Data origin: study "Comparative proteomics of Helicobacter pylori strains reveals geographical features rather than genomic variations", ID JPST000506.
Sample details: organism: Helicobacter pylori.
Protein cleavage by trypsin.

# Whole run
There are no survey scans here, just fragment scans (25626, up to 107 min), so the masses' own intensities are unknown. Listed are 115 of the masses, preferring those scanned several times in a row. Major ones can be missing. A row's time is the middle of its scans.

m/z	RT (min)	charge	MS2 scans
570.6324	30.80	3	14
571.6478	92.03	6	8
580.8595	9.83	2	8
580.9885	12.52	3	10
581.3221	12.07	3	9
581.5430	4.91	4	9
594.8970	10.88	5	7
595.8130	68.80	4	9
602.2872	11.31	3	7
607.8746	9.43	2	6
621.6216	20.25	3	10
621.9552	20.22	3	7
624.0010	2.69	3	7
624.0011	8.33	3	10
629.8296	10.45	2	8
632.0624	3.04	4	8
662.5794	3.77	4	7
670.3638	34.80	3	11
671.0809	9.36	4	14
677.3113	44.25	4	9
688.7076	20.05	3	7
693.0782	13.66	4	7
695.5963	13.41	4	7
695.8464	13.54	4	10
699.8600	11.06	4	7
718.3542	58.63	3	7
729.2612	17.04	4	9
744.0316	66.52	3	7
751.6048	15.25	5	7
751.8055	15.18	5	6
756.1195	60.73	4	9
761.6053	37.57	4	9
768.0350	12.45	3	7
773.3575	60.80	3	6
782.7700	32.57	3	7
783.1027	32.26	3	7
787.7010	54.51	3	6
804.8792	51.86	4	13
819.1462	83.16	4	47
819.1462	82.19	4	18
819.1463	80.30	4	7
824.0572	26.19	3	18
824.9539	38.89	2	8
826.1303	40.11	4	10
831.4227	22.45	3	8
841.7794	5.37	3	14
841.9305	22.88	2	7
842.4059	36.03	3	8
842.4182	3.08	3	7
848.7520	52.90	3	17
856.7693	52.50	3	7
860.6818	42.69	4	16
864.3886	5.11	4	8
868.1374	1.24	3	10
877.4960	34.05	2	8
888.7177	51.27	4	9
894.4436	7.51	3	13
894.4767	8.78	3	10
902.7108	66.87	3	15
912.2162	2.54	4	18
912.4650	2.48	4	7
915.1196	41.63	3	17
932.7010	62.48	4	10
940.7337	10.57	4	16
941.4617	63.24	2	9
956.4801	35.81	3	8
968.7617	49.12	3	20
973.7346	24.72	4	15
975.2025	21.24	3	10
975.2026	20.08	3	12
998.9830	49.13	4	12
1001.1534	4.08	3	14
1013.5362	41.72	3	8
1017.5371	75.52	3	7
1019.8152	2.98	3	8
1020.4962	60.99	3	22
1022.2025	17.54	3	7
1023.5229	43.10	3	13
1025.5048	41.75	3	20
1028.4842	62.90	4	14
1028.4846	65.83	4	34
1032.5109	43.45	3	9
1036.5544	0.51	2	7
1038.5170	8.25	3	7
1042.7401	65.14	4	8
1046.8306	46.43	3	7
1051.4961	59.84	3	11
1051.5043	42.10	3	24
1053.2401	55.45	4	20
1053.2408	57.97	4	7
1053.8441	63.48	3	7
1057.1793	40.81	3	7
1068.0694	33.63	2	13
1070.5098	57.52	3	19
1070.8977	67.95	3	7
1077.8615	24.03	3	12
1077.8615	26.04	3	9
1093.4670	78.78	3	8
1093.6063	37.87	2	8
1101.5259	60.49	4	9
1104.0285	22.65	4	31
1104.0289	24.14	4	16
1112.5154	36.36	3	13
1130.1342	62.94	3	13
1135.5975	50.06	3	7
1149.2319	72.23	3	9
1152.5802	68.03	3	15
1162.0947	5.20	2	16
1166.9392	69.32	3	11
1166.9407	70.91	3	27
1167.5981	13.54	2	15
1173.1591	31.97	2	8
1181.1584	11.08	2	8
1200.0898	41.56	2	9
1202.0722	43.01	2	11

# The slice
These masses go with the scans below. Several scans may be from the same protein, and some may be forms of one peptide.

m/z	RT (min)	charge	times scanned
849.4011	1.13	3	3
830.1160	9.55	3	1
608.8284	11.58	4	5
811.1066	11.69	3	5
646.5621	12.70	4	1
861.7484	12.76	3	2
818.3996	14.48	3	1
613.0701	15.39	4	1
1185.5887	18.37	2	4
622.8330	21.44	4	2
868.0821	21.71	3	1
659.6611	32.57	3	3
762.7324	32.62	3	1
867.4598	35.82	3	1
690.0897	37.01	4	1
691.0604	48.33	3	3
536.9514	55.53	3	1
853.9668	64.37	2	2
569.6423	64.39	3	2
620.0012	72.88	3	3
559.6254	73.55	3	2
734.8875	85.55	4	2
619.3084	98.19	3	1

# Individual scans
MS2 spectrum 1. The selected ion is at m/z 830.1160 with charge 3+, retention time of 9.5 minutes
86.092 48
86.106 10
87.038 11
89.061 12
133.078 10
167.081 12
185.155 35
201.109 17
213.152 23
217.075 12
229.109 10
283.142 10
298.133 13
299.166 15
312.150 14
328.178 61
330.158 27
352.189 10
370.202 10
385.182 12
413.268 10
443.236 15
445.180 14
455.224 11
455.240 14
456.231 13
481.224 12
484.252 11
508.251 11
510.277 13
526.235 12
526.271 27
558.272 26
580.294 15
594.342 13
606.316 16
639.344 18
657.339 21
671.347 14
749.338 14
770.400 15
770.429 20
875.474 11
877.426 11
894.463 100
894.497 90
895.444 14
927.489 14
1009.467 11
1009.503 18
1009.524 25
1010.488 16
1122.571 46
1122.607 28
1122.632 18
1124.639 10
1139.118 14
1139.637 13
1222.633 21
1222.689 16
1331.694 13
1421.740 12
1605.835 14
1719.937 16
First choice: IVDLSEIIANAQVIDPSALAH[+57.0215]NK (0.40)
Annotation:
86.092 48 ?
86.106 10 ?
87.038 11 ?
89.061 12 ?
133.078 10 ?
167.081 12 ?
185.155 35 ?
201.109 17 ?
213.152 23 ?
217.075 12 ?
229.109 10 ?
283.142 10 ?
298.133 13 ?
299.166 15 ?
312.150 14 ?
328.178 61 ?
330.158 27 ?
352.189 10 ?
370.202 10 ?
385.182 12 ANAQ internal
413.268 10 ?
443.236 15 ?
445.180 14 ?
455.224 11 ?
455.240 14 y3
456.231 13 ?
481.224 12 ?
484.252 11 ?
508.251 11 ?
510.277 13 ?
526.235 12 ?
526.271 27 y4
558.272 26 ?
580.294 15 ?
594.342 13 ?
606.316 16 ?
639.344 18 b6-H2O
657.339 21 b6
671.347 14 ?
749.338 14 ?
770.400 15 ?
770.429 20 b7
875.474 11 ?
877.426 11 ?
894.463 100 y8
894.497 90 ?
895.444 14 ?
927.489 14 ?
1009.467 11 ?
1009.503 18 y9
1009.524 25 ?
1010.488 16 ?
1122.571 46 ?
1122.607 28 y10
1122.632 18 ?
1124.639 10 ?
1139.118 14 ?
1139.637 13 b11
1222.633 21 ?
1222.689 16 ?
1331.694 13 y12-H2O
1421.740 12 ?
1605.835 14 y15
1719.937 16 ?

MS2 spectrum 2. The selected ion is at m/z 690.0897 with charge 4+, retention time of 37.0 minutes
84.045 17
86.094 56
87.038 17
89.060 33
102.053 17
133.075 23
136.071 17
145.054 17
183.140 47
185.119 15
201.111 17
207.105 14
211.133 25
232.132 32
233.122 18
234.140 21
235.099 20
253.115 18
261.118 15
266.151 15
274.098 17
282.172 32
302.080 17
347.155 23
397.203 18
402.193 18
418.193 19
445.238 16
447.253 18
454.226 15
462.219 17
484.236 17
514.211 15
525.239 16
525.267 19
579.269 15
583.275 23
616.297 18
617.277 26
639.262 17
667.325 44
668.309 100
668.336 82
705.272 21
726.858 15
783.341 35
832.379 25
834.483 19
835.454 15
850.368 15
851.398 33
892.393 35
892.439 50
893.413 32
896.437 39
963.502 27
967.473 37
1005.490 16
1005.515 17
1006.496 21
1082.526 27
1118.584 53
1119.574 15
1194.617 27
First choice: M[+15.9949]LSSLSSQIAQISNSLNALDPSSYSK (0.90)
Annotation:
84.045 17 imm(Q-NH3)
86.094 56 imm(L/I)
87.038 17 ?
89.060 33 ?
102.053 17 ?
133.075 23 ?
136.071 17 ?
145.054 17 ?
183.140 47 ?
185.119 15 ?
201.111 17 ?
207.105 14 ?
211.133 25 ?
232.132 32 ?
233.122 18 ?
234.140 21 y2
235.099 20 ?
253.115 18 ?
261.118 15 ?
266.151 15 ?
274.098 17 ?
282.172 32 ?
302.080 17 ?
347.155 23 ?
397.203 18 y3
402.193 18 ISNS internal
418.193 19 ?
445.238 16 ?
447.253 18 ?
454.226 15 ?
462.219 17 ?
484.236 17 y4
514.211 15 ?
525.239 16 ?
525.267 19 ?
579.269 15 ?
583.275 23 ?
616.297 18 ?
617.277 26 ?
639.262 17 ?
667.325 44 ?
668.309 100 ?
668.336 82 y6
705.272 21 ?
726.858 15 ?
783.341 35 y7
832.379 25 b8-H2O
834.483 19 ?
835.454 15 ?
850.368 15 ?
851.398 33 ?
892.393 35 ?
892.439 50 ?
893.413 32 ?
896.437 39 y8
963.502 27 ?
967.473 37 y9
1005.490 16 ?
1005.515 17 ?
1006.496 21 ?
1082.526 27 ?
1118.584 53 ?
1119.574 15 ?
1194.617 27 y11

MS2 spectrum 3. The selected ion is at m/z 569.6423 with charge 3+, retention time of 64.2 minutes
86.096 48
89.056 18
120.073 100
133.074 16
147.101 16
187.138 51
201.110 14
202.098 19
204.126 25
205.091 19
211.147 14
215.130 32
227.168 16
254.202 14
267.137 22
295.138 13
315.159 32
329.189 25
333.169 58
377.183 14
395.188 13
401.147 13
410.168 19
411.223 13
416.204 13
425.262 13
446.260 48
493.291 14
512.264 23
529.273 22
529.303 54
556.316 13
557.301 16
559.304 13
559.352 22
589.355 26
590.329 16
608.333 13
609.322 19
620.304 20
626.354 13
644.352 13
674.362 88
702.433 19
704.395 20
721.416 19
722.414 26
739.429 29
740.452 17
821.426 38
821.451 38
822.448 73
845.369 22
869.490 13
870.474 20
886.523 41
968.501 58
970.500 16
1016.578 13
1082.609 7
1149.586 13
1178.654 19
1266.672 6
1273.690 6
First choice: TLLNSPLFFDILEGK (0.99)
Annotation:
86.096 48 imm(L/I)
89.056 18 ?
120.073 100 ?
133.074 16 ?
147.101 16 ?
187.138 51 ?
201.110 14 ?
202.098 19 ?
204.126 25 ?
205.091 19 ?
211.147 14 ?
215.130 32 ?
227.168 16 ?
254.202 14 ?
267.137 22 ?
295.138 13 ?
315.159 32 ?
329.189 25 ?
333.169 58 ?
377.183 14 ?
395.188 13 ?
401.147 13 ?
410.168 19 ?
411.223 13 y7++
416.204 13 ?
425.262 13 ?
446.260 48 y4
493.291 14 ?
512.264 23 b5-NH3
529.273 22 ?
529.303 54 b5
556.316 13 ?
557.301 16 ?
559.304 13 ?
559.352 22 y5
589.355 26 ?
590.329 16 ?
608.333 13 b6-H2O
609.322 19 b6-NH3
620.304 20 PLFFD internal
626.354 13 b6
644.352 13 ?
674.362 88 y6
702.433 19 ?
704.395 20 ?
721.416 19 b7-H2O
722.414 26 b7-NH3
739.429 29 b7
740.452 17 ?
821.426 38 ?
821.451 38 y7
822.448 73 ?
845.369 22 ?
869.490 13 b8-NH3
870.474 20 ?
886.523 41 ?
968.501 58 y8
970.500 16 ?
1016.578 13 ?
1082.609 7 ?
1149.586 13 ?
1178.654 19 y10
1266.672 6 ?
1273.690 6 ?

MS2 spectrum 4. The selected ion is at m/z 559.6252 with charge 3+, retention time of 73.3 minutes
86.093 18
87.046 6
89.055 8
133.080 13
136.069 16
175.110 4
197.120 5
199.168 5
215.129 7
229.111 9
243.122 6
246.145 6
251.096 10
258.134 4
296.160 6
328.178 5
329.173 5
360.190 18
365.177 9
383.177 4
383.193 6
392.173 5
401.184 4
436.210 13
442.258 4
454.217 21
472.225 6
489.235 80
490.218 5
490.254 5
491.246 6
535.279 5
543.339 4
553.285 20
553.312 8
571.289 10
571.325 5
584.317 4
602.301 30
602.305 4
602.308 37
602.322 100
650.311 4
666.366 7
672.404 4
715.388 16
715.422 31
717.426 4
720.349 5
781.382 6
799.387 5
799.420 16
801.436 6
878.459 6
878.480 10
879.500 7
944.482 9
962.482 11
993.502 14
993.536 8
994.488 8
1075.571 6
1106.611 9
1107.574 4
First choice: ELASAVIDYLLENAR (0.90)
Annotation:
86.093 18 ?
87.046 6 ?
89.055 8 ?
133.080 13 ?
136.069 16 ?
175.110 4 ?
197.120 5 ?
199.168 5 ?
215.129 7 ?
229.111 9 ?
243.122 6 ?
246.145 6 ?
251.096 10 ?
258.134 4 ?
296.160 6 b3-H2O
328.178 5 ?
329.173 5 ?
360.190 18 ?
365.177 9 ?
383.177 4 ?
383.193 6 b4-H2O
392.173 5 ?
401.184 4 ?
436.210 13 ?
442.258 4 ?
454.217 21 ?
472.225 6 ?
489.235 80 y4
490.218 5 ?
490.254 5 ?
491.246 6 ?
535.279 5 ?
543.339 4 ?
553.285 20 ?
553.312 8 ?
571.289 10 ?
571.325 5 ?
584.317 4 y5-H2O
602.301 30 ?
602.305 4 ?
602.308 37 ?
602.322 100 y5
650.311 4 ?
666.366 7 ?
672.404 4 ?
715.388 16 ?
715.422 31 y6
717.426 4 ?
720.349 5 ?
781.382 6 ?
799.387 5 ?
799.420 16 b8
801.436 6 ?
878.459 6 ?
878.480 10 y7
879.500 7 ?
944.482 9 b9-H2O
962.482 11 b9
993.502 14 y8
993.536 8 ?
994.488 8 ?
1075.571 6 b10
1106.611 9 ?
1107.574 4 ?

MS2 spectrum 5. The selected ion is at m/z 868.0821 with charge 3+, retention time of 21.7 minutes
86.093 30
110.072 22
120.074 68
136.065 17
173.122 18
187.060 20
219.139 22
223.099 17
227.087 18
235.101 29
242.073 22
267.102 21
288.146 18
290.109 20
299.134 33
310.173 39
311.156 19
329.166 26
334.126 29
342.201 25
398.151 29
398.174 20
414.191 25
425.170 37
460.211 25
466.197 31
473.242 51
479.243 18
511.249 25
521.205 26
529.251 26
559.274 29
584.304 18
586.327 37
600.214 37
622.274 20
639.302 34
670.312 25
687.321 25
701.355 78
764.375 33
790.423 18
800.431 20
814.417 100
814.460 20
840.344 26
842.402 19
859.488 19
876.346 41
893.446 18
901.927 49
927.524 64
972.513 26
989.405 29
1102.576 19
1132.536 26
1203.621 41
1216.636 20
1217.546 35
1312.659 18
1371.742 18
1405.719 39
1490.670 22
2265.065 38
First choice: GDSVSIQLPNGESDFEILDIYYK (0.90)
Annotation:
86.093 30 ?
110.072 22 ?
120.074 68 ?
136.065 17 ?
173.122 18 ?
187.060 20 ?
219.139 22 ?
223.099 17 ?
227.087 18 ?
235.101 29 ?
242.073 22 b3-H2O
267.102 21 ?
288.146 18 ?
290.109 20 ?
299.134 33 ?
310.173 39 y2
311.156 19 ?
329.166 26 ?
334.126 29 ?
342.201 25 ILD internal
398.151 29 ?
398.174 20 ?
414.191 25 ?
425.170 37 ?
460.211 25 ?
466.197 31 ?
473.242 51 y3
479.243 18 ?
511.249 25 ?
521.205 26 ?
529.251 26 ?
559.274 29 b6
584.304 18 ?
586.327 37 y4
600.214 37 ?
622.274 20 ?
639.302 34 ?
670.312 25 b7-NH3
687.321 25 b7
701.355 78 y5
764.375 33 ?
790.423 18 ?
800.431 20 ?
814.417 100 ?
814.460 20 ?
840.344 26 ?
842.402 19 ?
859.488 19 ?
876.346 41 ?
893.446 18 ?
901.927 49 y15++
927.524 64 y7
972.513 26 ?
989.405 29 ?
1102.576 19 ?
1132.536 26 ?
1203.621 41 y9
1216.636 20 ?
1217.546 35 ?
1312.659 18 ?
1371.742 18 ?
1405.719 39 ?
1490.670 22 ?
2265.065 38 ?

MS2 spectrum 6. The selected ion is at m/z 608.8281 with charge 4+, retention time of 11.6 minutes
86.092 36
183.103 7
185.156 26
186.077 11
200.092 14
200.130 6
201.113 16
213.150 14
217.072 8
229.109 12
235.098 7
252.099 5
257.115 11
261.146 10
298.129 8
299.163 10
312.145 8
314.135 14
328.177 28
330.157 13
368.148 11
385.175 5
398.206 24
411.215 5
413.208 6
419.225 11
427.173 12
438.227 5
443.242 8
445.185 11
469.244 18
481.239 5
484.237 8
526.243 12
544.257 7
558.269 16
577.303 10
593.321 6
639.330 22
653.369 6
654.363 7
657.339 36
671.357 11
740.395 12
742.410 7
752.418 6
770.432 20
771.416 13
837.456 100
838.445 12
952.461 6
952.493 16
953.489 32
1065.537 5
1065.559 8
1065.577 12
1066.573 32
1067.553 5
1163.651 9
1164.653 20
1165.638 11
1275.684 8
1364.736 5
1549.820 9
First choice: IVDLSEIIANAQVIDPSALAHNK selected as M+1 (0.50) or IVDLSEIIAN[+0.9840]AQVIDPSALAHNK (0.30) or IVDLSEIIANAQ[+0.9840]VIDPSALAHNK (0.10)
Annotation for the first candidate:
86.092 36 ?
183.103 7 ?
185.156 26 ?
186.077 11 ?
200.092 14 ?
200.130 6 ?
201.113 16 ?
213.150 14 ?
217.072 8 ?
229.109 12 ?
235.098 7 ?
252.099 5 ?
257.115 11 ?
261.146 10 ?
298.129 8 ?
299.163 10 ?
312.145 8 ?
314.135 14 ?
328.177 28 ?
330.157 13 ?
368.148 11 ?
385.175 5 ?
398.206 24 ?
411.215 5 ?
413.208 6 ?
419.225 11 y8++
427.173 12 ?
438.227 5 ?
443.242 8 ?
445.185 11 ?
469.244 18 y4
481.239 5 ?
484.237 8 ?
526.243 12 ?
544.257 7 ?
558.269 16 ?
577.303 10 PSALAH internal
593.321 6 ?
639.330 22 b6-H2O
653.369 6 y6
654.363 7 ?
657.339 36 b6
671.357 11 ?
740.395 12 y7
742.410 7 ?
752.418 6 b7-H2O
770.432 20 b7
771.416 13 ?
837.456 100 y8
838.445 12 ?
952.461 6 ?
952.493 16 y9
953.489 32 y9 iso1
1065.537 5 ?
1065.559 8 ?
1065.577 12 y10
1066.573 32 y10 iso1
1067.553 5 ?
1163.651 9 ?
1164.653 20 y11
1165.638 11 ?
1275.684 8 y12-NH3
1364.736 5 ?
1549.820 9 ?

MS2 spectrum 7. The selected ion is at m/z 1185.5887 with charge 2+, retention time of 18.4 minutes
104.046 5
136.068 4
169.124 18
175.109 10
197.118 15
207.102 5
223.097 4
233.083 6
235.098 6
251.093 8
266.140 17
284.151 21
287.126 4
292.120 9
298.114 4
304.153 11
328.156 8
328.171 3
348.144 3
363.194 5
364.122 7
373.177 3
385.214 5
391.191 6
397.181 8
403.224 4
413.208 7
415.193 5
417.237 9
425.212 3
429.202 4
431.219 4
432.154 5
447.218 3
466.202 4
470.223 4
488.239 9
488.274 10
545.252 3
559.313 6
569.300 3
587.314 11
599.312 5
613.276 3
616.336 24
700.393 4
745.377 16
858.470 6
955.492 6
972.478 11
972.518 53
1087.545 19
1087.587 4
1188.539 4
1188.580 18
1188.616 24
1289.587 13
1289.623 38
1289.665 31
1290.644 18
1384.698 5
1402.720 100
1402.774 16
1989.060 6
First choice: YSMPVSFGVLTTDNIEQAIER (0.99)
Annotation:
104.046 5 ?
136.068 4 ?
169.124 18 ?
175.109 10 ?
197.118 15 ?
207.102 5 ?
223.097 4 ?
233.083 6 ?
235.098 6 ?
251.093 8 ?
266.140 17 ?
284.151 21 ?
287.126 4 ?
292.120 9 ?
298.114 4 ?
304.153 11 ?
328.156 8 ?
328.171 3 ?
348.144 3 ?
363.194 5 ?
364.122 7 ?
373.177 3 ?
385.214 5 ?
391.191 6 ?
397.181 8 ?
403.224 4 ?
413.208 7 ?
415.193 5 ?
417.237 9 y3
425.212 3 ?
429.202 4 ?
431.219 4 ?
432.154 5 ?
447.218 3 ?
466.202 4 ?
470.223 4 ?
488.239 9 ?
488.274 10 y4
545.252 3 ?
559.313 6 ?
569.300 3 ?
587.314 11 PVSFGV internal
599.312 5 y5-NH3
613.276 3 ?
616.336 24 y5
700.393 4 ?
745.377 16 y6
858.470 6 y7
955.492 6 y8-NH3
972.478 11 ?
972.518 53 y8
1087.545 19 y9
1087.587 4 ?
1188.539 4 ?
1188.580 18 y10
1188.616 24 ?
1289.587 13 ?
1289.623 38 y11
1289.665 31 ?
1290.644 18 ?
1384.698 5 y12-H2O
1402.720 100 y12
1402.774 16 ?
1989.060 6 y18

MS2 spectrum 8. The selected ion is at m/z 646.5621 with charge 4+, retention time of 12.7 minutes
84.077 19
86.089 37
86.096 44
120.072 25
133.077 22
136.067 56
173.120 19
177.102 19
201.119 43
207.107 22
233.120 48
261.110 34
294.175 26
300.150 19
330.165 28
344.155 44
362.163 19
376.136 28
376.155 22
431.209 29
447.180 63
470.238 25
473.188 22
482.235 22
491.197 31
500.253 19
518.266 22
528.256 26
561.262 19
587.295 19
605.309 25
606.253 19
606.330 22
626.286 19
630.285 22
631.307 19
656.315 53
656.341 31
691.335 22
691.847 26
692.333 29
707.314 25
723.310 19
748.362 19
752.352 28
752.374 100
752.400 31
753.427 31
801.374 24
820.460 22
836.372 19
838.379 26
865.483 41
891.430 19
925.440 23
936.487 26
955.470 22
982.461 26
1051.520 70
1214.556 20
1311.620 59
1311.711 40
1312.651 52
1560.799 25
First choice: FSIPYTEYSIAPYDAIFSSHFK (0.45) or FSIPYTEYSIAPYDALFSSHFK (0.45)
Leucine and isoleucine cannot be told apart here.
Annotation for the first candidate:
84.077 19 ?
86.089 37 ?
86.096 44 imm(L/I)
120.072 25 ?
133.077 22 ?
136.067 56 ?
173.120 19 ?
177.102 19 ?
201.119 43 ?
207.107 22 ?
233.120 48 ?
261.110 34 ?
294.175 26 ?
300.150 19 ?
330.165 28 ?
344.155 44 ?
362.163 19 ?
376.136 28 ?
376.155 22 ?
431.209 29 ?
447.180 63 ?
470.238 25 ?
473.188 22 ?
482.235 22 ?
491.197 31 ?
500.253 19 y4-H2O
518.266 22 y4
528.256 26 ?
561.262 19 ?
587.295 19 y5-H2O
605.309 25 y5
606.253 19 ?
606.330 22 ?
626.286 19 ?
630.285 22 ?
631.307 19 ?
656.315 53 y11++
656.341 31 ?
691.335 22 b6-H2O
691.847 26 y12++
692.333 29 ?
707.314 25 ?
723.310 19 ?
748.362 19 ?
752.352 28 ?
752.374 100 y6
752.400 31 ?
753.427 31 ?
801.374 24 ?
820.460 22 ?
836.372 19 ?
838.379 26 ?
865.483 41 ?
891.430 19 ?
925.440 23 ?
936.487 26 y8
955.470 22 ?
982.461 26 ?
1051.520 70 y9
1214.556 20 ?
1311.620 59 y11
1311.711 40 ?
1312.651 52 ?
1560.799 25 ?

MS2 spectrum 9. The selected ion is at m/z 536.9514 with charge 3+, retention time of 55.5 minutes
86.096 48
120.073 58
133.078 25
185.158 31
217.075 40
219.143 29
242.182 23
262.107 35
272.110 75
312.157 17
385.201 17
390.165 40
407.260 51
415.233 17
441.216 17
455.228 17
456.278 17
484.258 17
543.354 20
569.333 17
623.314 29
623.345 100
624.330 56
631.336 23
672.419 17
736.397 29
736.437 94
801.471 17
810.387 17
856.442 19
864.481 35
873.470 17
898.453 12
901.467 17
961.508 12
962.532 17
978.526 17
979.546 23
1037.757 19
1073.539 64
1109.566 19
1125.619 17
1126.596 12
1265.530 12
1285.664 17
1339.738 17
First choice: DGVLVFNQISEFLK (0.90)
Annotation:
86.096 48 imm(L/I)
120.073 58 ?
133.078 25 ?
185.158 31 ?
217.075 40 ?
219.143 29 ?
242.182 23 ?
262.107 35 ?
272.110 75 ?
312.157 17 ?
385.201 17 b4
390.165 40 ?
407.260 51 y3
415.233 17 ?
441.216 17 ?
455.228 17 ?
456.278 17 ?
484.258 17 ?
543.354 20 ?
569.333 17 ?
623.314 29 ?
623.345 100 y5
624.330 56 ?
631.336 23 b6
672.419 17 ?
736.397 29 ?
736.437 94 y6
801.471 17 ?
810.387 17 ?
856.442 19 ?
864.481 35 y7
873.470 17 ?
898.453 12 ?
901.467 17 ?
961.508 12 y8-NH3
962.532 17 ?
978.526 17 y8
979.546 23 ?
1037.757 19 ?
1073.539 64 ?
1109.566 19 ?
1125.619 17 ?
1126.596 12 ?
1265.530 12 ?
1285.664 17 ?
1339.738 17 ?

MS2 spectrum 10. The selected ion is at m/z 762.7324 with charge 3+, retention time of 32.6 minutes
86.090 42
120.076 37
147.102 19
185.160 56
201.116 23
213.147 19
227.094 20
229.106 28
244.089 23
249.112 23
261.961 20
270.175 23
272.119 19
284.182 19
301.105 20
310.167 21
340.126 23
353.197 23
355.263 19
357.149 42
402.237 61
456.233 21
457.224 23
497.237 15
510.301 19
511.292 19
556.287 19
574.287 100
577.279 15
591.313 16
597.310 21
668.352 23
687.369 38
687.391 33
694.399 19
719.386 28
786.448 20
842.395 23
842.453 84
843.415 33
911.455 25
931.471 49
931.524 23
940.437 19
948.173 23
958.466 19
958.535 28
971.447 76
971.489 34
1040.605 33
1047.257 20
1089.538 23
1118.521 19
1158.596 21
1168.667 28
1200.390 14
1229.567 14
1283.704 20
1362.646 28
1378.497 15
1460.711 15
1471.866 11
First choice: none found

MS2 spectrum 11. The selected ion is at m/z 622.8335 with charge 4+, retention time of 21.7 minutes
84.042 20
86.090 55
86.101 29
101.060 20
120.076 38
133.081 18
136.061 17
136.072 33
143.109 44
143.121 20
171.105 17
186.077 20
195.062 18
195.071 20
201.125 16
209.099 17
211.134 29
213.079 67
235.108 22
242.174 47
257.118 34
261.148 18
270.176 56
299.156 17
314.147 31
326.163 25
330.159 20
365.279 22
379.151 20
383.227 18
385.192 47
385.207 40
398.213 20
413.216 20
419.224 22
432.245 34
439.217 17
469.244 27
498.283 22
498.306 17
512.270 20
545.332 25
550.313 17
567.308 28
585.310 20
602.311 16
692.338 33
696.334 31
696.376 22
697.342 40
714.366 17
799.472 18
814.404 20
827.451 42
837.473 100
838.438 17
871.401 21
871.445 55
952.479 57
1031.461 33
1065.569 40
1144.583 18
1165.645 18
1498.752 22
First choice: [+57.0215]-IVDLSEIIANAQVIDPSALAHNK (0.40)
Annotation:
84.042 20 ?
86.090 55 ?
86.101 29 ?
101.060 20 ?
120.076 38 ?
133.081 18 ?
136.061 17 ?
136.072 33 ?
143.109 44 ?
143.121 20 ?
171.105 17 ?
186.077 20 ?
195.062 18 ?
195.071 20 ?
201.125 16 ?
209.099 17 ?
211.134 29 ?
213.079 67 ?
235.108 22 ?
242.174 47 ?
257.118 34 ?
261.148 18 ?
270.176 56 b2
299.156 17 ?
314.147 31 NAQ internal
326.163 25 ?
330.159 20 ?
365.279 22 ?
379.151 20 ?
383.227 18 ?
385.192 47 ?
385.207 40 b3
398.213 20 y3
413.216 20 NAQV internal
419.224 22 ?
432.245 34 ?
439.217 17 ?
469.244 27 y4
498.283 22 b4
498.306 17 ?
512.270 20 ?
545.332 25 ?
550.313 17 ?
567.308 28 b5-H2O
585.310 20 ?
602.311 16 ?
692.338 33 ?
696.334 31 ?
696.376 22 ?
697.342 40 ?
714.366 17 b6
799.472 18 ?
814.404 20 ?
827.451 42 b7
837.473 100 y8
838.438 17 ?
871.401 21 ?
871.445 55 ?
952.479 57 y9
1031.461 33 ?
1065.569 40 y10
1144.583 18 ?
1165.645 18 ?
1498.752 22 ?

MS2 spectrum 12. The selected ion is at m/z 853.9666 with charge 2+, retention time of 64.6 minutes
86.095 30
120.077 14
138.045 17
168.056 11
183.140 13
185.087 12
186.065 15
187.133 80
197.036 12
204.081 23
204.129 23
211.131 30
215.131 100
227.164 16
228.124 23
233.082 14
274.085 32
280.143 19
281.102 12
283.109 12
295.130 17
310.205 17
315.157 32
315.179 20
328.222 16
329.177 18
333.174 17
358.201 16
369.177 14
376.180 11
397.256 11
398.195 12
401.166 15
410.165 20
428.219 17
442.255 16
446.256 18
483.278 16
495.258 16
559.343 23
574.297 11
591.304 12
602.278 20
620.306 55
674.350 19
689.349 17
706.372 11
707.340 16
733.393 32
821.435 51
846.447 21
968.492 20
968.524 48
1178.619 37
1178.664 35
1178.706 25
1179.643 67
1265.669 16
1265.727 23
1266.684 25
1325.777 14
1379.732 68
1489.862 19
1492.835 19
The same neutral mass as scan 3, in a different charge state and at about the same time. Recurring here: scan 3's y4, y5, y7 and y10.
First choice: TLLNSPLFFDILEGK (0.99)
Annotation:
86.095 30 imm(L/I)
120.077 14 ?
138.045 17 ?
168.056 11 ?
183.140 13 ?
185.087 12 ?
186.065 15 ?
187.133 80 ?
197.036 12 ?
204.081 23 ?
204.129 23 ?
211.131 30 ?
215.131 100 ?
227.164 16 ?
228.124 23 ?
233.082 14 ?
274.085 32 ?
280.143 19 ?
281.102 12 ?
283.109 12 ?
295.130 17 ?
310.205 17 ?
315.157 32 ?
315.179 20 ?
328.222 16 b3
329.177 18 ?
333.174 17 y3
358.201 16 ?
369.177 14 ?
376.180 11 ?
397.256 11 ?
398.195 12 ?
401.166 15 ?
410.165 20 ?
428.219 17 ?
442.255 16 ?
446.256 18 y4
483.278 16 ?
495.258 16 ?
559.343 23 y5
574.297 11 ?
591.304 12 ?
602.278 20 ?
620.306 55 PLFFD internal
674.350 19 ?
689.349 17 ?
706.372 11 ?
707.340 16 ?
733.393 32 PLFFDI internal
821.435 51 y7
846.447 21 ?
968.492 20 ?
968.524 48 y8
1178.619 37 ?
1178.664 35 y10
1178.706 25 ?
1179.643 67 ?
1265.669 16 y11
1265.727 23 ?
1266.684 25 ?
1325.777 14 ?
1379.732 68 y12
1489.862 19 ?
1492.835 19 ?

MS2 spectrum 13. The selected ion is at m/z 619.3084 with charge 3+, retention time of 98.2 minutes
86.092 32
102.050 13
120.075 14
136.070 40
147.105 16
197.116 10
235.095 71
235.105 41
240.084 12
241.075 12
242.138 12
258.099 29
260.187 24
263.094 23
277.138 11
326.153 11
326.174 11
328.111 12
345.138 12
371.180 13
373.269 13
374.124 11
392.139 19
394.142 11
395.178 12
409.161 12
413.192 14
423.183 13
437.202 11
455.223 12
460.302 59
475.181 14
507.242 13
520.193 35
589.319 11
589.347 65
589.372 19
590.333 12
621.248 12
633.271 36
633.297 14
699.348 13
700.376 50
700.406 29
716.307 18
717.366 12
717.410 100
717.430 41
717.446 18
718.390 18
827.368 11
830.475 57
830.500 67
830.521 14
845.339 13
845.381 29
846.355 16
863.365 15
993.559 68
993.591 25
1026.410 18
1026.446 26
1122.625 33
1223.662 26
First choice: DFEQLTEYLQESLLK (0.99)
Annotation:
86.092 32 ?
102.050 13 ?
120.075 14 ?
136.070 40 ?
147.105 16 ?
197.116 10 ?
235.095 71 ?
235.105 41 a2
240.084 12 ?
241.075 12 ?
242.138 12 ?
258.099 29 ?
260.187 24 ?
263.094 23 ?
277.138 11 ?
326.153 11 ?
326.174 11 ?
328.111 12 ?
345.138 12 QES internal
371.180 13 ?
373.269 13 ?
374.124 11 ?
392.139 19 b3
394.142 11 ?
395.178 12 ?
409.161 12 ?
413.192 14 ?
423.183 13 ?
437.202 11 ?
455.223 12 ?
460.302 59 ?
475.181 14 ?
507.242 13 LTEY internal
520.193 35 ?
589.319 11 ?
589.347 65 y5
589.372 19 ?
590.333 12 ?
621.248 12 ?
633.271 36 ?
633.297 14 b5
699.348 13 ?
700.376 50 y6-NH3
700.406 29 ?
716.307 18 ?
717.366 12 ?
717.410 100 y6
717.430 41 ?
717.446 18 ?
718.390 18 ?
827.368 11 ?
830.475 57 ?
830.500 67 y7
830.521 14 ?
845.339 13 ?
845.381 29 b7-H2O
846.355 16 b7-NH3
863.365 15 b7
993.559 68 y8
993.591 25 ?
1026.410 18 ?
1026.446 26 b8
1122.625 33 y9
1223.662 26 y10

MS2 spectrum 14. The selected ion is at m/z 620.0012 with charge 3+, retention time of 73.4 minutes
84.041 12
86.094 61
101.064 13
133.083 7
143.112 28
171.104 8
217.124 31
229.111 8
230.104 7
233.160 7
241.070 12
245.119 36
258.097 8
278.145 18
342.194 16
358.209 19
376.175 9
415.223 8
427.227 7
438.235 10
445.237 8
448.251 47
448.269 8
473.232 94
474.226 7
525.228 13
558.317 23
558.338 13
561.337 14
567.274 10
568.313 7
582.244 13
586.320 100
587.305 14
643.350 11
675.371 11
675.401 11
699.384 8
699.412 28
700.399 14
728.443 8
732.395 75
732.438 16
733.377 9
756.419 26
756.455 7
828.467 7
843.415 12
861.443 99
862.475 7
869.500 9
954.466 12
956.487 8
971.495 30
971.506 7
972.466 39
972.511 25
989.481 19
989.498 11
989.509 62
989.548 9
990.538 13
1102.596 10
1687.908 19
First choice: GLPFLDLIQEGNIGLMK (0.99)
Annotation:
84.041 12 ?
86.094 61 imm(L/I)
101.064 13 ?
133.083 7 ?
143.112 28 ?
171.104 8 ?
217.124 31 ?
229.111 8 ?
230.104 7 ?
233.160 7 ?
241.070 12 ?
245.119 36 ?
258.097 8 ?
278.145 18 ?
342.194 16 ?
358.209 19 LPF internal
376.175 9 ?
415.223 8 b4
427.227 7 ?
438.235 10 ?
445.237 8 ?
448.251 47 y4
448.269 8 ?
473.232 94 PFLD internal
474.226 7 ?
525.228 13 ?
558.317 23 ?
558.338 13 ?
561.337 14 y5
567.274 10 ?
568.313 7 ?
582.244 13 ?
586.320 100 PFLDL internal
587.305 14 ?
643.350 11 b6
675.371 11 y6
675.401 11 ?
699.384 8 ?
699.412 28 ?
700.399 14 ?
728.443 8 ?
732.395 75 y7
732.438 16 ?
733.377 9 ?
756.419 26 b7
756.455 7 ?
828.467 7 ?
843.415 12 y8-H2O
861.443 99 y8
862.475 7 ?
869.500 9 b8
954.466 12 ?
956.487 8 ?
971.495 30 y9-H2O
971.506 7 ?
972.466 39 y9-NH3
972.511 25 ?
989.481 19 ?
989.498 11 ?
989.509 62 y9
989.548 9 ?
990.538 13 ?
1102.596 10 y10
1687.908 19 y15

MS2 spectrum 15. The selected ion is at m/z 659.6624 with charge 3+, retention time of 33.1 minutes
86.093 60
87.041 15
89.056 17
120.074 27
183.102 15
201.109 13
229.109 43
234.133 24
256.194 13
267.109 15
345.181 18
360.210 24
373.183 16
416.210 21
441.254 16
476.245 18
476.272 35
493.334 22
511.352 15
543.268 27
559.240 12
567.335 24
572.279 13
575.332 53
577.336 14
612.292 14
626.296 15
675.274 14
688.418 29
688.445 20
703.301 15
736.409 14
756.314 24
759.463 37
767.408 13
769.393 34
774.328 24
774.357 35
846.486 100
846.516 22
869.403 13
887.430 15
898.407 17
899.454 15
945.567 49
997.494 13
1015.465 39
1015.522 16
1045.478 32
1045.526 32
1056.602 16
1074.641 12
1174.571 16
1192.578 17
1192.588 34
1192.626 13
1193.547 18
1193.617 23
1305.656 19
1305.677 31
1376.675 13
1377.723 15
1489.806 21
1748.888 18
First choice: LDAGMLAIFFESDAHALR (0.90)
Annotation:
86.093 60 ?
87.041 15 ?
89.056 17 ?
120.074 27 ?
183.102 15 ?
201.109 13 ?
229.109 43 ?
234.133 24 ?
256.194 13 ?
267.109 15 ?
345.181 18 ?
360.210 24 ?
373.183 16 ?
416.210 21 ?
441.254 16 ?
476.245 18 ?
476.272 35 ?
493.334 22 ?
511.352 15 ?
543.268 27 ?
559.240 12 ?
567.335 24 y5
572.279 13 ?
575.332 53 ?
577.336 14 ?
612.292 14 ?
626.296 15 ?
675.274 14 ?
688.418 29 ?
688.445 20 ?
703.301 15 ?
736.409 14 ?
756.314 24 ?
759.463 37 ?
767.408 13 b8-H2O
769.393 34 y7
774.328 24 ?
774.357 35 ?
846.486 100 ?
846.516 22 ?
869.403 13 ?
887.430 15 ?
898.407 17 ?
899.454 15 ?
945.567 49 ?
997.494 13 ?
1015.465 39 ?
1015.522 16 ?
1045.478 32 ?
1045.526 32 y9
1056.602 16 ?
1074.641 12 ?
1174.571 16 y10-H2O
1192.578 17 y10
1192.588 34 ?
1192.626 13 ?
1193.547 18 ?
1193.617 23 ?
1305.656 19 y11
1305.677 31 ?
1376.675 13 y12
1377.723 15 ?
1489.806 21 y13
1748.888 18 y16

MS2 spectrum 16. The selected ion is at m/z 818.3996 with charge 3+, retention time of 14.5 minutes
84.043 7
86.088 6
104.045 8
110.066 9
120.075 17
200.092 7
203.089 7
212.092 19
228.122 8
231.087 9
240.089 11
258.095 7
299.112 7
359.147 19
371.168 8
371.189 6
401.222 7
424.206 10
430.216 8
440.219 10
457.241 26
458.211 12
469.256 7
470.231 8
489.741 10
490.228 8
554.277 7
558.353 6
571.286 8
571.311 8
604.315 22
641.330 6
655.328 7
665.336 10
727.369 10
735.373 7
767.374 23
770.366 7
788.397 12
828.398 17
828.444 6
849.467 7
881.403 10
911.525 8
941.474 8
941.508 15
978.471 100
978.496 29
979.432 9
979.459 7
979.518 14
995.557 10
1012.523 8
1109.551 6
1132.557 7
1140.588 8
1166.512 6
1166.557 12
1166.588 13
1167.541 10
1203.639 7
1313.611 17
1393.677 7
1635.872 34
First choice: TEQVLEQIAQFGMPNYFGPQR (0.90)
Annotation:
84.043 7 imm(E-H2O)
86.088 6 ?
104.045 8 ?
110.066 9 ?
120.075 17 ?
200.092 7 ?
203.089 7 ?
212.092 19 ?
228.122 8 ?
231.087 9 ?
240.089 11 ?
258.095 7 ?
299.112 7 ?
359.147 19 ?
371.168 8 ?
371.189 6 LEQ internal
401.222 7 ?
424.206 10 ?
430.216 8 ?
440.219 10 b4-H2O
457.241 26 ?
458.211 12 ?
469.256 7 ?
470.231 8 ?
489.741 10 y8++
490.228 8 ?
554.277 7 b5-NH3
558.353 6 ?
571.286 8 ?
571.311 8 b5
604.315 22 y5
641.330 6 ?
655.328 7 ?
665.336 10 ?
727.369 10 ?
735.373 7 ?
767.374 23 y6
770.366 7 ?
788.397 12 ?
828.398 17 b7
828.444 6 ?
849.467 7 ?
881.403 10 ?
911.525 8 ?
941.474 8 ?
941.508 15 b8
978.471 100 y8
978.496 29 ?
979.432 9 ?
979.459 7 ?
979.518 14 ?
995.557 10 ?
1012.523 8 b9
1109.551 6 ?
1132.557 7 ?
1140.588 8 b10
1166.512 6 ?
1166.557 12 y10
1166.588 13 ?
1167.541 10 ?
1203.639 7 ?
1313.611 17 y11
1393.677 7 ?
1635.872 34 ?

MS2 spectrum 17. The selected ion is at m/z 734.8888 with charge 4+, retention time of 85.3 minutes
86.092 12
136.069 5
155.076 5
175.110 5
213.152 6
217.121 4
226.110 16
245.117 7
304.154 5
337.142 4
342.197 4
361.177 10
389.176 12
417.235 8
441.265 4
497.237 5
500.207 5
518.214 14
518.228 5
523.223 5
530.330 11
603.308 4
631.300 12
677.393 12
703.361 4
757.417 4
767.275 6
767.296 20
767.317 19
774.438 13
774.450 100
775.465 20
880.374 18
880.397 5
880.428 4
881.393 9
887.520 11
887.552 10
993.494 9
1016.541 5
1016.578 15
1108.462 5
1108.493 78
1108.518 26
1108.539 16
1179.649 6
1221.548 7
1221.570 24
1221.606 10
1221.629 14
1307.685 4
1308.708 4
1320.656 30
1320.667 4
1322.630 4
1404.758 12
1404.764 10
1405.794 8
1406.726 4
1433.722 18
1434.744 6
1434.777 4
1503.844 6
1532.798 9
First choice: RHGGDEDLLDIVLVPGAYELPFILER (0.50) or RHGGDEDLLDLVLVPGAYELPFILER (0.50)
Leucine and isoleucine cannot be told apart here.
Annotation for the first candidate:
86.092 12 ?
136.069 5 ?
155.076 5 ?
175.110 5 ?
213.152 6 ?
217.121 4 ?
226.110 16 ?
245.117 7 ?
304.154 5 ?
337.142 4 ?
342.197 4 ?
361.177 10 ?
389.176 12 ?
417.235 8 ?
441.265 4 ?
497.237 5 b9++
500.207 5 ?
518.214 14 ?
518.228 5 PGAYE internal
523.223 5 ?
530.330 11 y4
603.308 4 ?
631.300 12 ?
677.393 12 y5
703.361 4 ?
757.417 4 y6-NH3
767.275 6 ?
767.296 20 ?
767.317 19 b7
774.438 13 ?
774.450 100 y6
775.465 20 ?
880.374 18 ?
880.397 5 b8
880.428 4 ?
881.393 9 ?
887.520 11 y7
887.552 10 ?
993.494 9 b9
1016.541 5 ?
1016.578 15 y8
1108.462 5 ?
1108.493 78 b10
1108.518 26 ?
1108.539 16 ?
1179.649 6 y9
1221.548 7 ?
1221.570 24 b11
1221.606 10 ?
1221.629 14 ?
1307.685 4 y11
1308.708 4 b24-NH3++
1320.656 30 b12
1320.667 4 ?
1322.630 4 ?
1404.758 12 y12
1404.764 10 ?
1405.794 8 ?
1406.726 4 ?
1433.722 18 b13
1434.744 6 ?
1434.777 4 ?
1503.844 6 y13
1532.798 9 b14

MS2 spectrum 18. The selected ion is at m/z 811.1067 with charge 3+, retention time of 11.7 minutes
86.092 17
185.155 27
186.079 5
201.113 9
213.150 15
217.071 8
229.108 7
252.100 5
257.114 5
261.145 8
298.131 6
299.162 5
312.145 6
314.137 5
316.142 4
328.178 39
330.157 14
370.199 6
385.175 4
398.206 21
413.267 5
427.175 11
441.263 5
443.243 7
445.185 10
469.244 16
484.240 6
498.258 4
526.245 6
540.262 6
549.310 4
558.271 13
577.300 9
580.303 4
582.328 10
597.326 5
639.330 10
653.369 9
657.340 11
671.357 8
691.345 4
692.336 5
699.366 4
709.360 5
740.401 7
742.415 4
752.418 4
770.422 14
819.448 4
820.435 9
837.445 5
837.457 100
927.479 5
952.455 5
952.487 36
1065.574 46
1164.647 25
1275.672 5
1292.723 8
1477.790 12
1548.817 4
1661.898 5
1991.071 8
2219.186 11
First choice: IVDLSEIIANAQVIDPSALAHNK (0.99)
Annotation:
86.092 17 ?
185.155 27 ?
186.079 5 ?
201.113 9 ?
213.150 15 ?
217.071 8 ?
229.108 7 ?
252.100 5 ?
257.114 5 ?
261.145 8 ?
298.131 6 ?
299.162 5 ?
312.145 6 ?
314.137 5 ?
316.142 4 ?
328.178 39 ?
330.157 14 ?
370.199 6 ?
385.175 4 ?
398.206 21 ?
413.267 5 ?
427.175 11 ?
441.263 5 b4
443.243 7 ?
445.185 10 ?
469.244 16 y4
484.240 6 ?
498.258 4 ?
526.245 6 ?
540.262 6 ?
549.310 4 ?
558.271 13 ?
577.300 9 ?
580.303 4 ?
582.328 10 y5
597.326 5 ?
639.330 10 b6-H2O
653.369 9 y6
657.340 11 b6
671.357 8 ?
691.345 4 ?
692.336 5 ?
699.366 4 ?
709.360 5 ?
740.401 7 y7
742.415 4 ?
752.418 4 b7-H2O
770.422 14 b7
819.448 4 y8-H2O
820.435 9 y8-NH3
837.445 5 ?
837.457 100 y8
927.479 5 ?
952.455 5 ?
952.487 36 y9
1065.574 46 y10
1164.647 25 y11
1275.672 5 y12-NH3
1292.723 8 ?
1477.790 12 y14
1548.817 4 y15
1661.898 5 y16
1991.071 8 y19
2219.186 11 y21

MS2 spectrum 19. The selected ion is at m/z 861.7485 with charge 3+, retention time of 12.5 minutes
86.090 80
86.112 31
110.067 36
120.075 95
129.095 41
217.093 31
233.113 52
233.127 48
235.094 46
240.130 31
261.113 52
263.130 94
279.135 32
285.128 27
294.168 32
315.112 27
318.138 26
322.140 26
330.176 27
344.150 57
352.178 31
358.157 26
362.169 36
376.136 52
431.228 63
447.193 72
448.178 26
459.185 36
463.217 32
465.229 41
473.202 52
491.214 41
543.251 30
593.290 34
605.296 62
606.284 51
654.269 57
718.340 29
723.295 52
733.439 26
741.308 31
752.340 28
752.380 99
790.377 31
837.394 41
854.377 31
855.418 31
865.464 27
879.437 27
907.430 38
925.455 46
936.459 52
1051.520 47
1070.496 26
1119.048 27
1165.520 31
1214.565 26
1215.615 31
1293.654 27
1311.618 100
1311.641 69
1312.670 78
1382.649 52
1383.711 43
First choice: FSIPYTEYSIAPYDAIFSSHFK (0.45) or FSIPYTEYSIAPYDALFSSHFK (0.45)
Leucine and isoleucine cannot be told apart here.
Annotation for the first candidate:
86.090 80 ?
86.112 31 ?
110.067 36 ?
120.075 95 ?
129.095 41 ?
217.093 31 b2-H2O
233.113 52 ?
233.127 48 ?
235.094 46 ?
240.130 31 ?
261.113 52 ?
263.130 94 ?
279.135 32 ?
285.128 27 ?
294.168 32 ?
315.112 27 ?
318.138 26 ?
322.140 26 ?
330.176 27 b3-H2O
344.150 57 ?
352.178 31 ?
358.157 26 ?
362.169 36 ?
376.136 52 ?
431.228 63 ?
447.193 72 ?
448.178 26 ?
459.185 36 ?
463.217 32 ?
465.229 41 ?
473.202 52 ?
491.214 41 ?
543.251 30 ?
593.290 34 ?
605.296 62 y5
606.284 51 ?
654.269 57 ?
718.340 29 ?
723.295 52 ?
733.439 26 ?
741.308 31 ?
752.340 28 ?
752.380 99 y6
790.377 31 ?
837.394 41 ?
854.377 31 ?
855.418 31 ?
865.464 27 y7
879.437 27 ?
907.430 38 ?
925.455 46 ?
936.459 52 ?
1051.520 47 y9
1070.496 26 b9-H2O
1119.048 27 ?
1165.520 31 ?
1214.565 26 y10
1215.615 31 ?
1293.654 27 ?
1311.618 100 ?
1311.641 69 y11
1312.670 78 ?
1382.649 52 y12
1383.711 43 ?

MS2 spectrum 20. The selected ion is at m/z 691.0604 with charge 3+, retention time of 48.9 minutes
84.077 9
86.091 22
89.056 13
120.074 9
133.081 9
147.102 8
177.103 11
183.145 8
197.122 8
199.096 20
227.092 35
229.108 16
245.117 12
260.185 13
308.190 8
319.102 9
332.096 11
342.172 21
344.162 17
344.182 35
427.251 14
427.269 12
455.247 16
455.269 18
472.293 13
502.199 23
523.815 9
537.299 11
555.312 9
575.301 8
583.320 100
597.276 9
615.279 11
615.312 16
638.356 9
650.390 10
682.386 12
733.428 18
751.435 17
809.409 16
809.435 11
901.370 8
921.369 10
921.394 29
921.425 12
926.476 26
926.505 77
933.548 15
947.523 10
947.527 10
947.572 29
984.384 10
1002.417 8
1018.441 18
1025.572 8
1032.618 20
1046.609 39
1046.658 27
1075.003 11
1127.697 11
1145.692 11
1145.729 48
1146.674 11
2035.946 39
First choice: no reliable match

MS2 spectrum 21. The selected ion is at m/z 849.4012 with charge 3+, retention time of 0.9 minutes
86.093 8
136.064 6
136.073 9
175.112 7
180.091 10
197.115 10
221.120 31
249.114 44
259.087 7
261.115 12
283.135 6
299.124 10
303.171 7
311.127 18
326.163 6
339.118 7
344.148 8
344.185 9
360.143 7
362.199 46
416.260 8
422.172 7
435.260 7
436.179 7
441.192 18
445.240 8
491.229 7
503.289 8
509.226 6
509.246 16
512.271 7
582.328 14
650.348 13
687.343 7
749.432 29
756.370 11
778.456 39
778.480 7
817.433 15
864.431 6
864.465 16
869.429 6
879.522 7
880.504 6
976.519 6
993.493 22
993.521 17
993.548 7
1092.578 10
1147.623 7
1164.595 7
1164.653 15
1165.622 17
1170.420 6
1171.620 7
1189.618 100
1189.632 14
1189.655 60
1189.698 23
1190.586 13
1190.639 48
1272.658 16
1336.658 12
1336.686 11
First choice: none found

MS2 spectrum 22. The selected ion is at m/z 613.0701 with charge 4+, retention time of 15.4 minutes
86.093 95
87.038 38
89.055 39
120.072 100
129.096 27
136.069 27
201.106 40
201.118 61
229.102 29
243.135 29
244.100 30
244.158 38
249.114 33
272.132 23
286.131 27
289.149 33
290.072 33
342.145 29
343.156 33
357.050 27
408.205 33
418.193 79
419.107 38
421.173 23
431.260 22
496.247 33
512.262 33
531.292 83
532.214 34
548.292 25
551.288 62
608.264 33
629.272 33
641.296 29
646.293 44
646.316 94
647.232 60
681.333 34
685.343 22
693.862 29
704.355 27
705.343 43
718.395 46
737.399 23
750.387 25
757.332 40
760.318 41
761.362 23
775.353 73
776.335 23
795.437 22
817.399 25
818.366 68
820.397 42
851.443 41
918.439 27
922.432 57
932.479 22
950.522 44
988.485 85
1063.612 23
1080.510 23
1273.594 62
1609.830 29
First choice: NKSGFFIGVILGDIGINAHSYAR (0.90)
Annotation:
86.093 95 ?
87.038 38 ?
89.055 39 ?
120.072 100 ?
129.096 27 ?
136.069 27 ?
201.106 40 ?
201.118 61 ?
229.102 29 ?
243.135 29 ?
244.100 30 ?
244.158 38 ?
249.114 33 ?
272.132 23 ?
286.131 27 ?
289.149 33 ?
290.072 33 ?
342.145 29 ?
343.156 33 ?
357.050 27 ?
408.205 33 ?
418.193 79 ?
419.107 38 ?
421.173 23 ?
431.260 22 ?
496.247 33 y4
512.262 33 ?
531.292 83 ?
532.214 34 ?
548.292 25 ?
551.288 62 y10++
608.264 33 ?
629.272 33 ?
641.296 29 ?
646.293 44 ?
646.316 94 ?
647.232 60 ?
681.333 34 b6
685.343 22 y13-NH3++
693.862 29 y13++
704.355 27 y6
705.343 43 ?
718.395 46 ?
737.399 23 ?
750.387 25 y14++
757.332 40 ?
760.318 41 ?
761.362 23 ?
775.353 73 ?
776.335 23 ?
795.437 22 ?
817.399 25 ?
818.366 68 ?
820.397 42 ?
851.443 41 b8
918.439 27 ?
922.432 57 ?
932.479 22 ?
950.522 44 b9
988.485 85 y9
1063.612 23 b10
1080.510 23 ?
1273.594 62 ?
1609.830 29 ?

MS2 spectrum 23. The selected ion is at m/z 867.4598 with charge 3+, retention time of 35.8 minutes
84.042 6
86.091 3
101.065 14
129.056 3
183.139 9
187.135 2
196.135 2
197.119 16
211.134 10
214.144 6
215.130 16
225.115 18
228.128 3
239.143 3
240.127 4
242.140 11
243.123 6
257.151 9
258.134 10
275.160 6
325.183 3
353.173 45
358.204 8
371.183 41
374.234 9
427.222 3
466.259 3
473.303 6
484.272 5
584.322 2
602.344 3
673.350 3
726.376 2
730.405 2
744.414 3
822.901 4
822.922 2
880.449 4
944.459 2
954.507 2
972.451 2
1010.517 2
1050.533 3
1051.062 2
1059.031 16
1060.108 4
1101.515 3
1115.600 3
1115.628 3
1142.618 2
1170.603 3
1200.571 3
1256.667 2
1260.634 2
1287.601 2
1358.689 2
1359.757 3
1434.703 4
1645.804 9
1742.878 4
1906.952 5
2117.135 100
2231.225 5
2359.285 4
First choice: ELQIPLFSVEAIRENMQEVVQK (0.90)
Annotation:
84.042 6 ?
86.091 3 ?
101.065 14 ?
129.056 3 ?
183.139 9 ?
187.135 2 ?
196.135 2 ?
197.119 16 ?
211.134 10 ?
214.144 6 ?
215.130 16 ?
225.115 18 ?
228.128 3 ?
239.143 3 ?
240.127 4 ?
242.140 11 ?
243.123 6 ?
257.151 9 ?
258.134 10 ?
275.160 6 ?
325.183 3 ?
353.173 45 b3-H2O
358.204 8 ?
371.183 41 b3
374.234 9 y3
427.222 3 ?
466.259 3 b4-H2O
473.303 6 y4
484.272 5 b4
584.322 2 ?
602.344 3 y5
673.350 3 PLFSVE internal
726.376 2 ?
730.405 2 y6
744.414 3 ?
822.901 4 ?
822.922 2 ?
880.449 4 y15++
944.459 2 ?
954.507 2 ?
972.451 2 ?
1010.517 2 y17++
1050.533 3 y18-NH3++
1051.062 2 ?
1059.031 16 y18++
1060.108 4 ?
1101.515 3 ?
1115.600 3 y19++
1115.628 3 ?
1142.618 2 ?
1170.603 3 y20-H2O++
1200.571 3 ?
1256.667 2 ?
1260.634 2 y10
1287.601 2 ?
1358.689 2 ?
1359.757 3 ?
1434.703 4 ?
1645.804 9 ?
1742.878 4 y15-NH3
1906.952 5 y16
2117.135 100 ?
2231.225 5 ?
2359.285 4 ?

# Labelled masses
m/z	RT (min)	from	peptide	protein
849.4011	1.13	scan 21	unknown	-
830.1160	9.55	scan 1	IVDLSEIIANAQVIDPSALAH[+57.0215]NK (only a guess)	greA, if the peptide is right
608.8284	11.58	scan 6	IVDLSEIIANAQVIDPSALAHNK selected as M+1 (modification uncertain)	greA
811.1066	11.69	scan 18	IVDLSEIIANAQVIDPSALAHNK	greA
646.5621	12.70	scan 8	FSIPYTEYSIAPYDAIFSSHFK (I or L uncertain)	nadE
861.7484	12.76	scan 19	FSIPYTEYSIAPYDAIFSSHFK (I or L uncertain)	nadE
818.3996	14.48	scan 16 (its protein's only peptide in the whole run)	TEQVLEQIAQFGMPNYFGPQR	truD (rests on one peptide)
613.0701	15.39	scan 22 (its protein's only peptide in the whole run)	NKSGFFIGVILGDIGINAHSYAR	Outer membrane beta-barrel protein (A0A7K1NZB5) (rests on one peptide)
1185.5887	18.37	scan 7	YSMPVSFGVLTTDNIEQAIER	ribH
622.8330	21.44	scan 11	[+57.0215]-IVDLSEIIANAQVIDPSALAHNK (only a guess)	greA, if the peptide is right
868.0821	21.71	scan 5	GDSVSIQLPNGESDFEILDIYYK	a variant or close relative of greA
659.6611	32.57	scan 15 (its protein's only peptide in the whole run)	LDAGMLAIFFESDAHALR	DUF386 family protein (A0ABD7CCD8) (rests on one peptide)
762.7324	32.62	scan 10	unknown	-
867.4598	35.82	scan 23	ELQIPLFSVEAIRENMQEVVQK	a variant or close relative of Arginase (A0AB36KDH7)
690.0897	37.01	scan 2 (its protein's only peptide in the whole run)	M[+15.9949]LSSLSSQIAQISNSLNALDPSSYSK	Outer membrane protein (A0AB74KKT9) (rests on one peptide)
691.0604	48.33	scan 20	unknown	-
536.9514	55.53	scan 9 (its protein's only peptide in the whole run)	DGVLVFNQISEFLK	site-specific DNA-methyltransferase (adenine-specific) (A0AB74KKR0) (rests on one peptide)
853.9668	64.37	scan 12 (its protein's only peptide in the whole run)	TLLNSPLFFDILEGK	a variant or close relative of hrcA (rests on one peptide)
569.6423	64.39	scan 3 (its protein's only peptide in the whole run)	TLLNSPLFFDILEGK	a variant or close relative of hrcA (rests on one peptide)
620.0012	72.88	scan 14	GLPFLDLIQEGNIGLMK	rpoD
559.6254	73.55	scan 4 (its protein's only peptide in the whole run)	ELASAVIDYLLENAR	DUF262 domain-containing protein (A0AB73S6N1) (rests on one peptide)
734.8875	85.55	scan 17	RHGGDEDLLDIVLVPGAYELPFILER (I or L uncertain)	ribH
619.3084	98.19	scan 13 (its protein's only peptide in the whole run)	DFEQLTEYLQESLLK	gmhB (rests on one peptide)

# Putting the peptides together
- Scans 5, 6 and 18: 2 peptides of Transcription elongation factor GreA (greA, A0AAE7DTQ2) or of its close relatives. Scans 1 and 11 may belong here too.
- Scans 7 and 17: 2 peptides of 6,7-dimethyl-8-ribityllumazine synthase (ribH, A0A6F8EW73). These scans cover residues 41-66 and 108-128 of its 156 residues.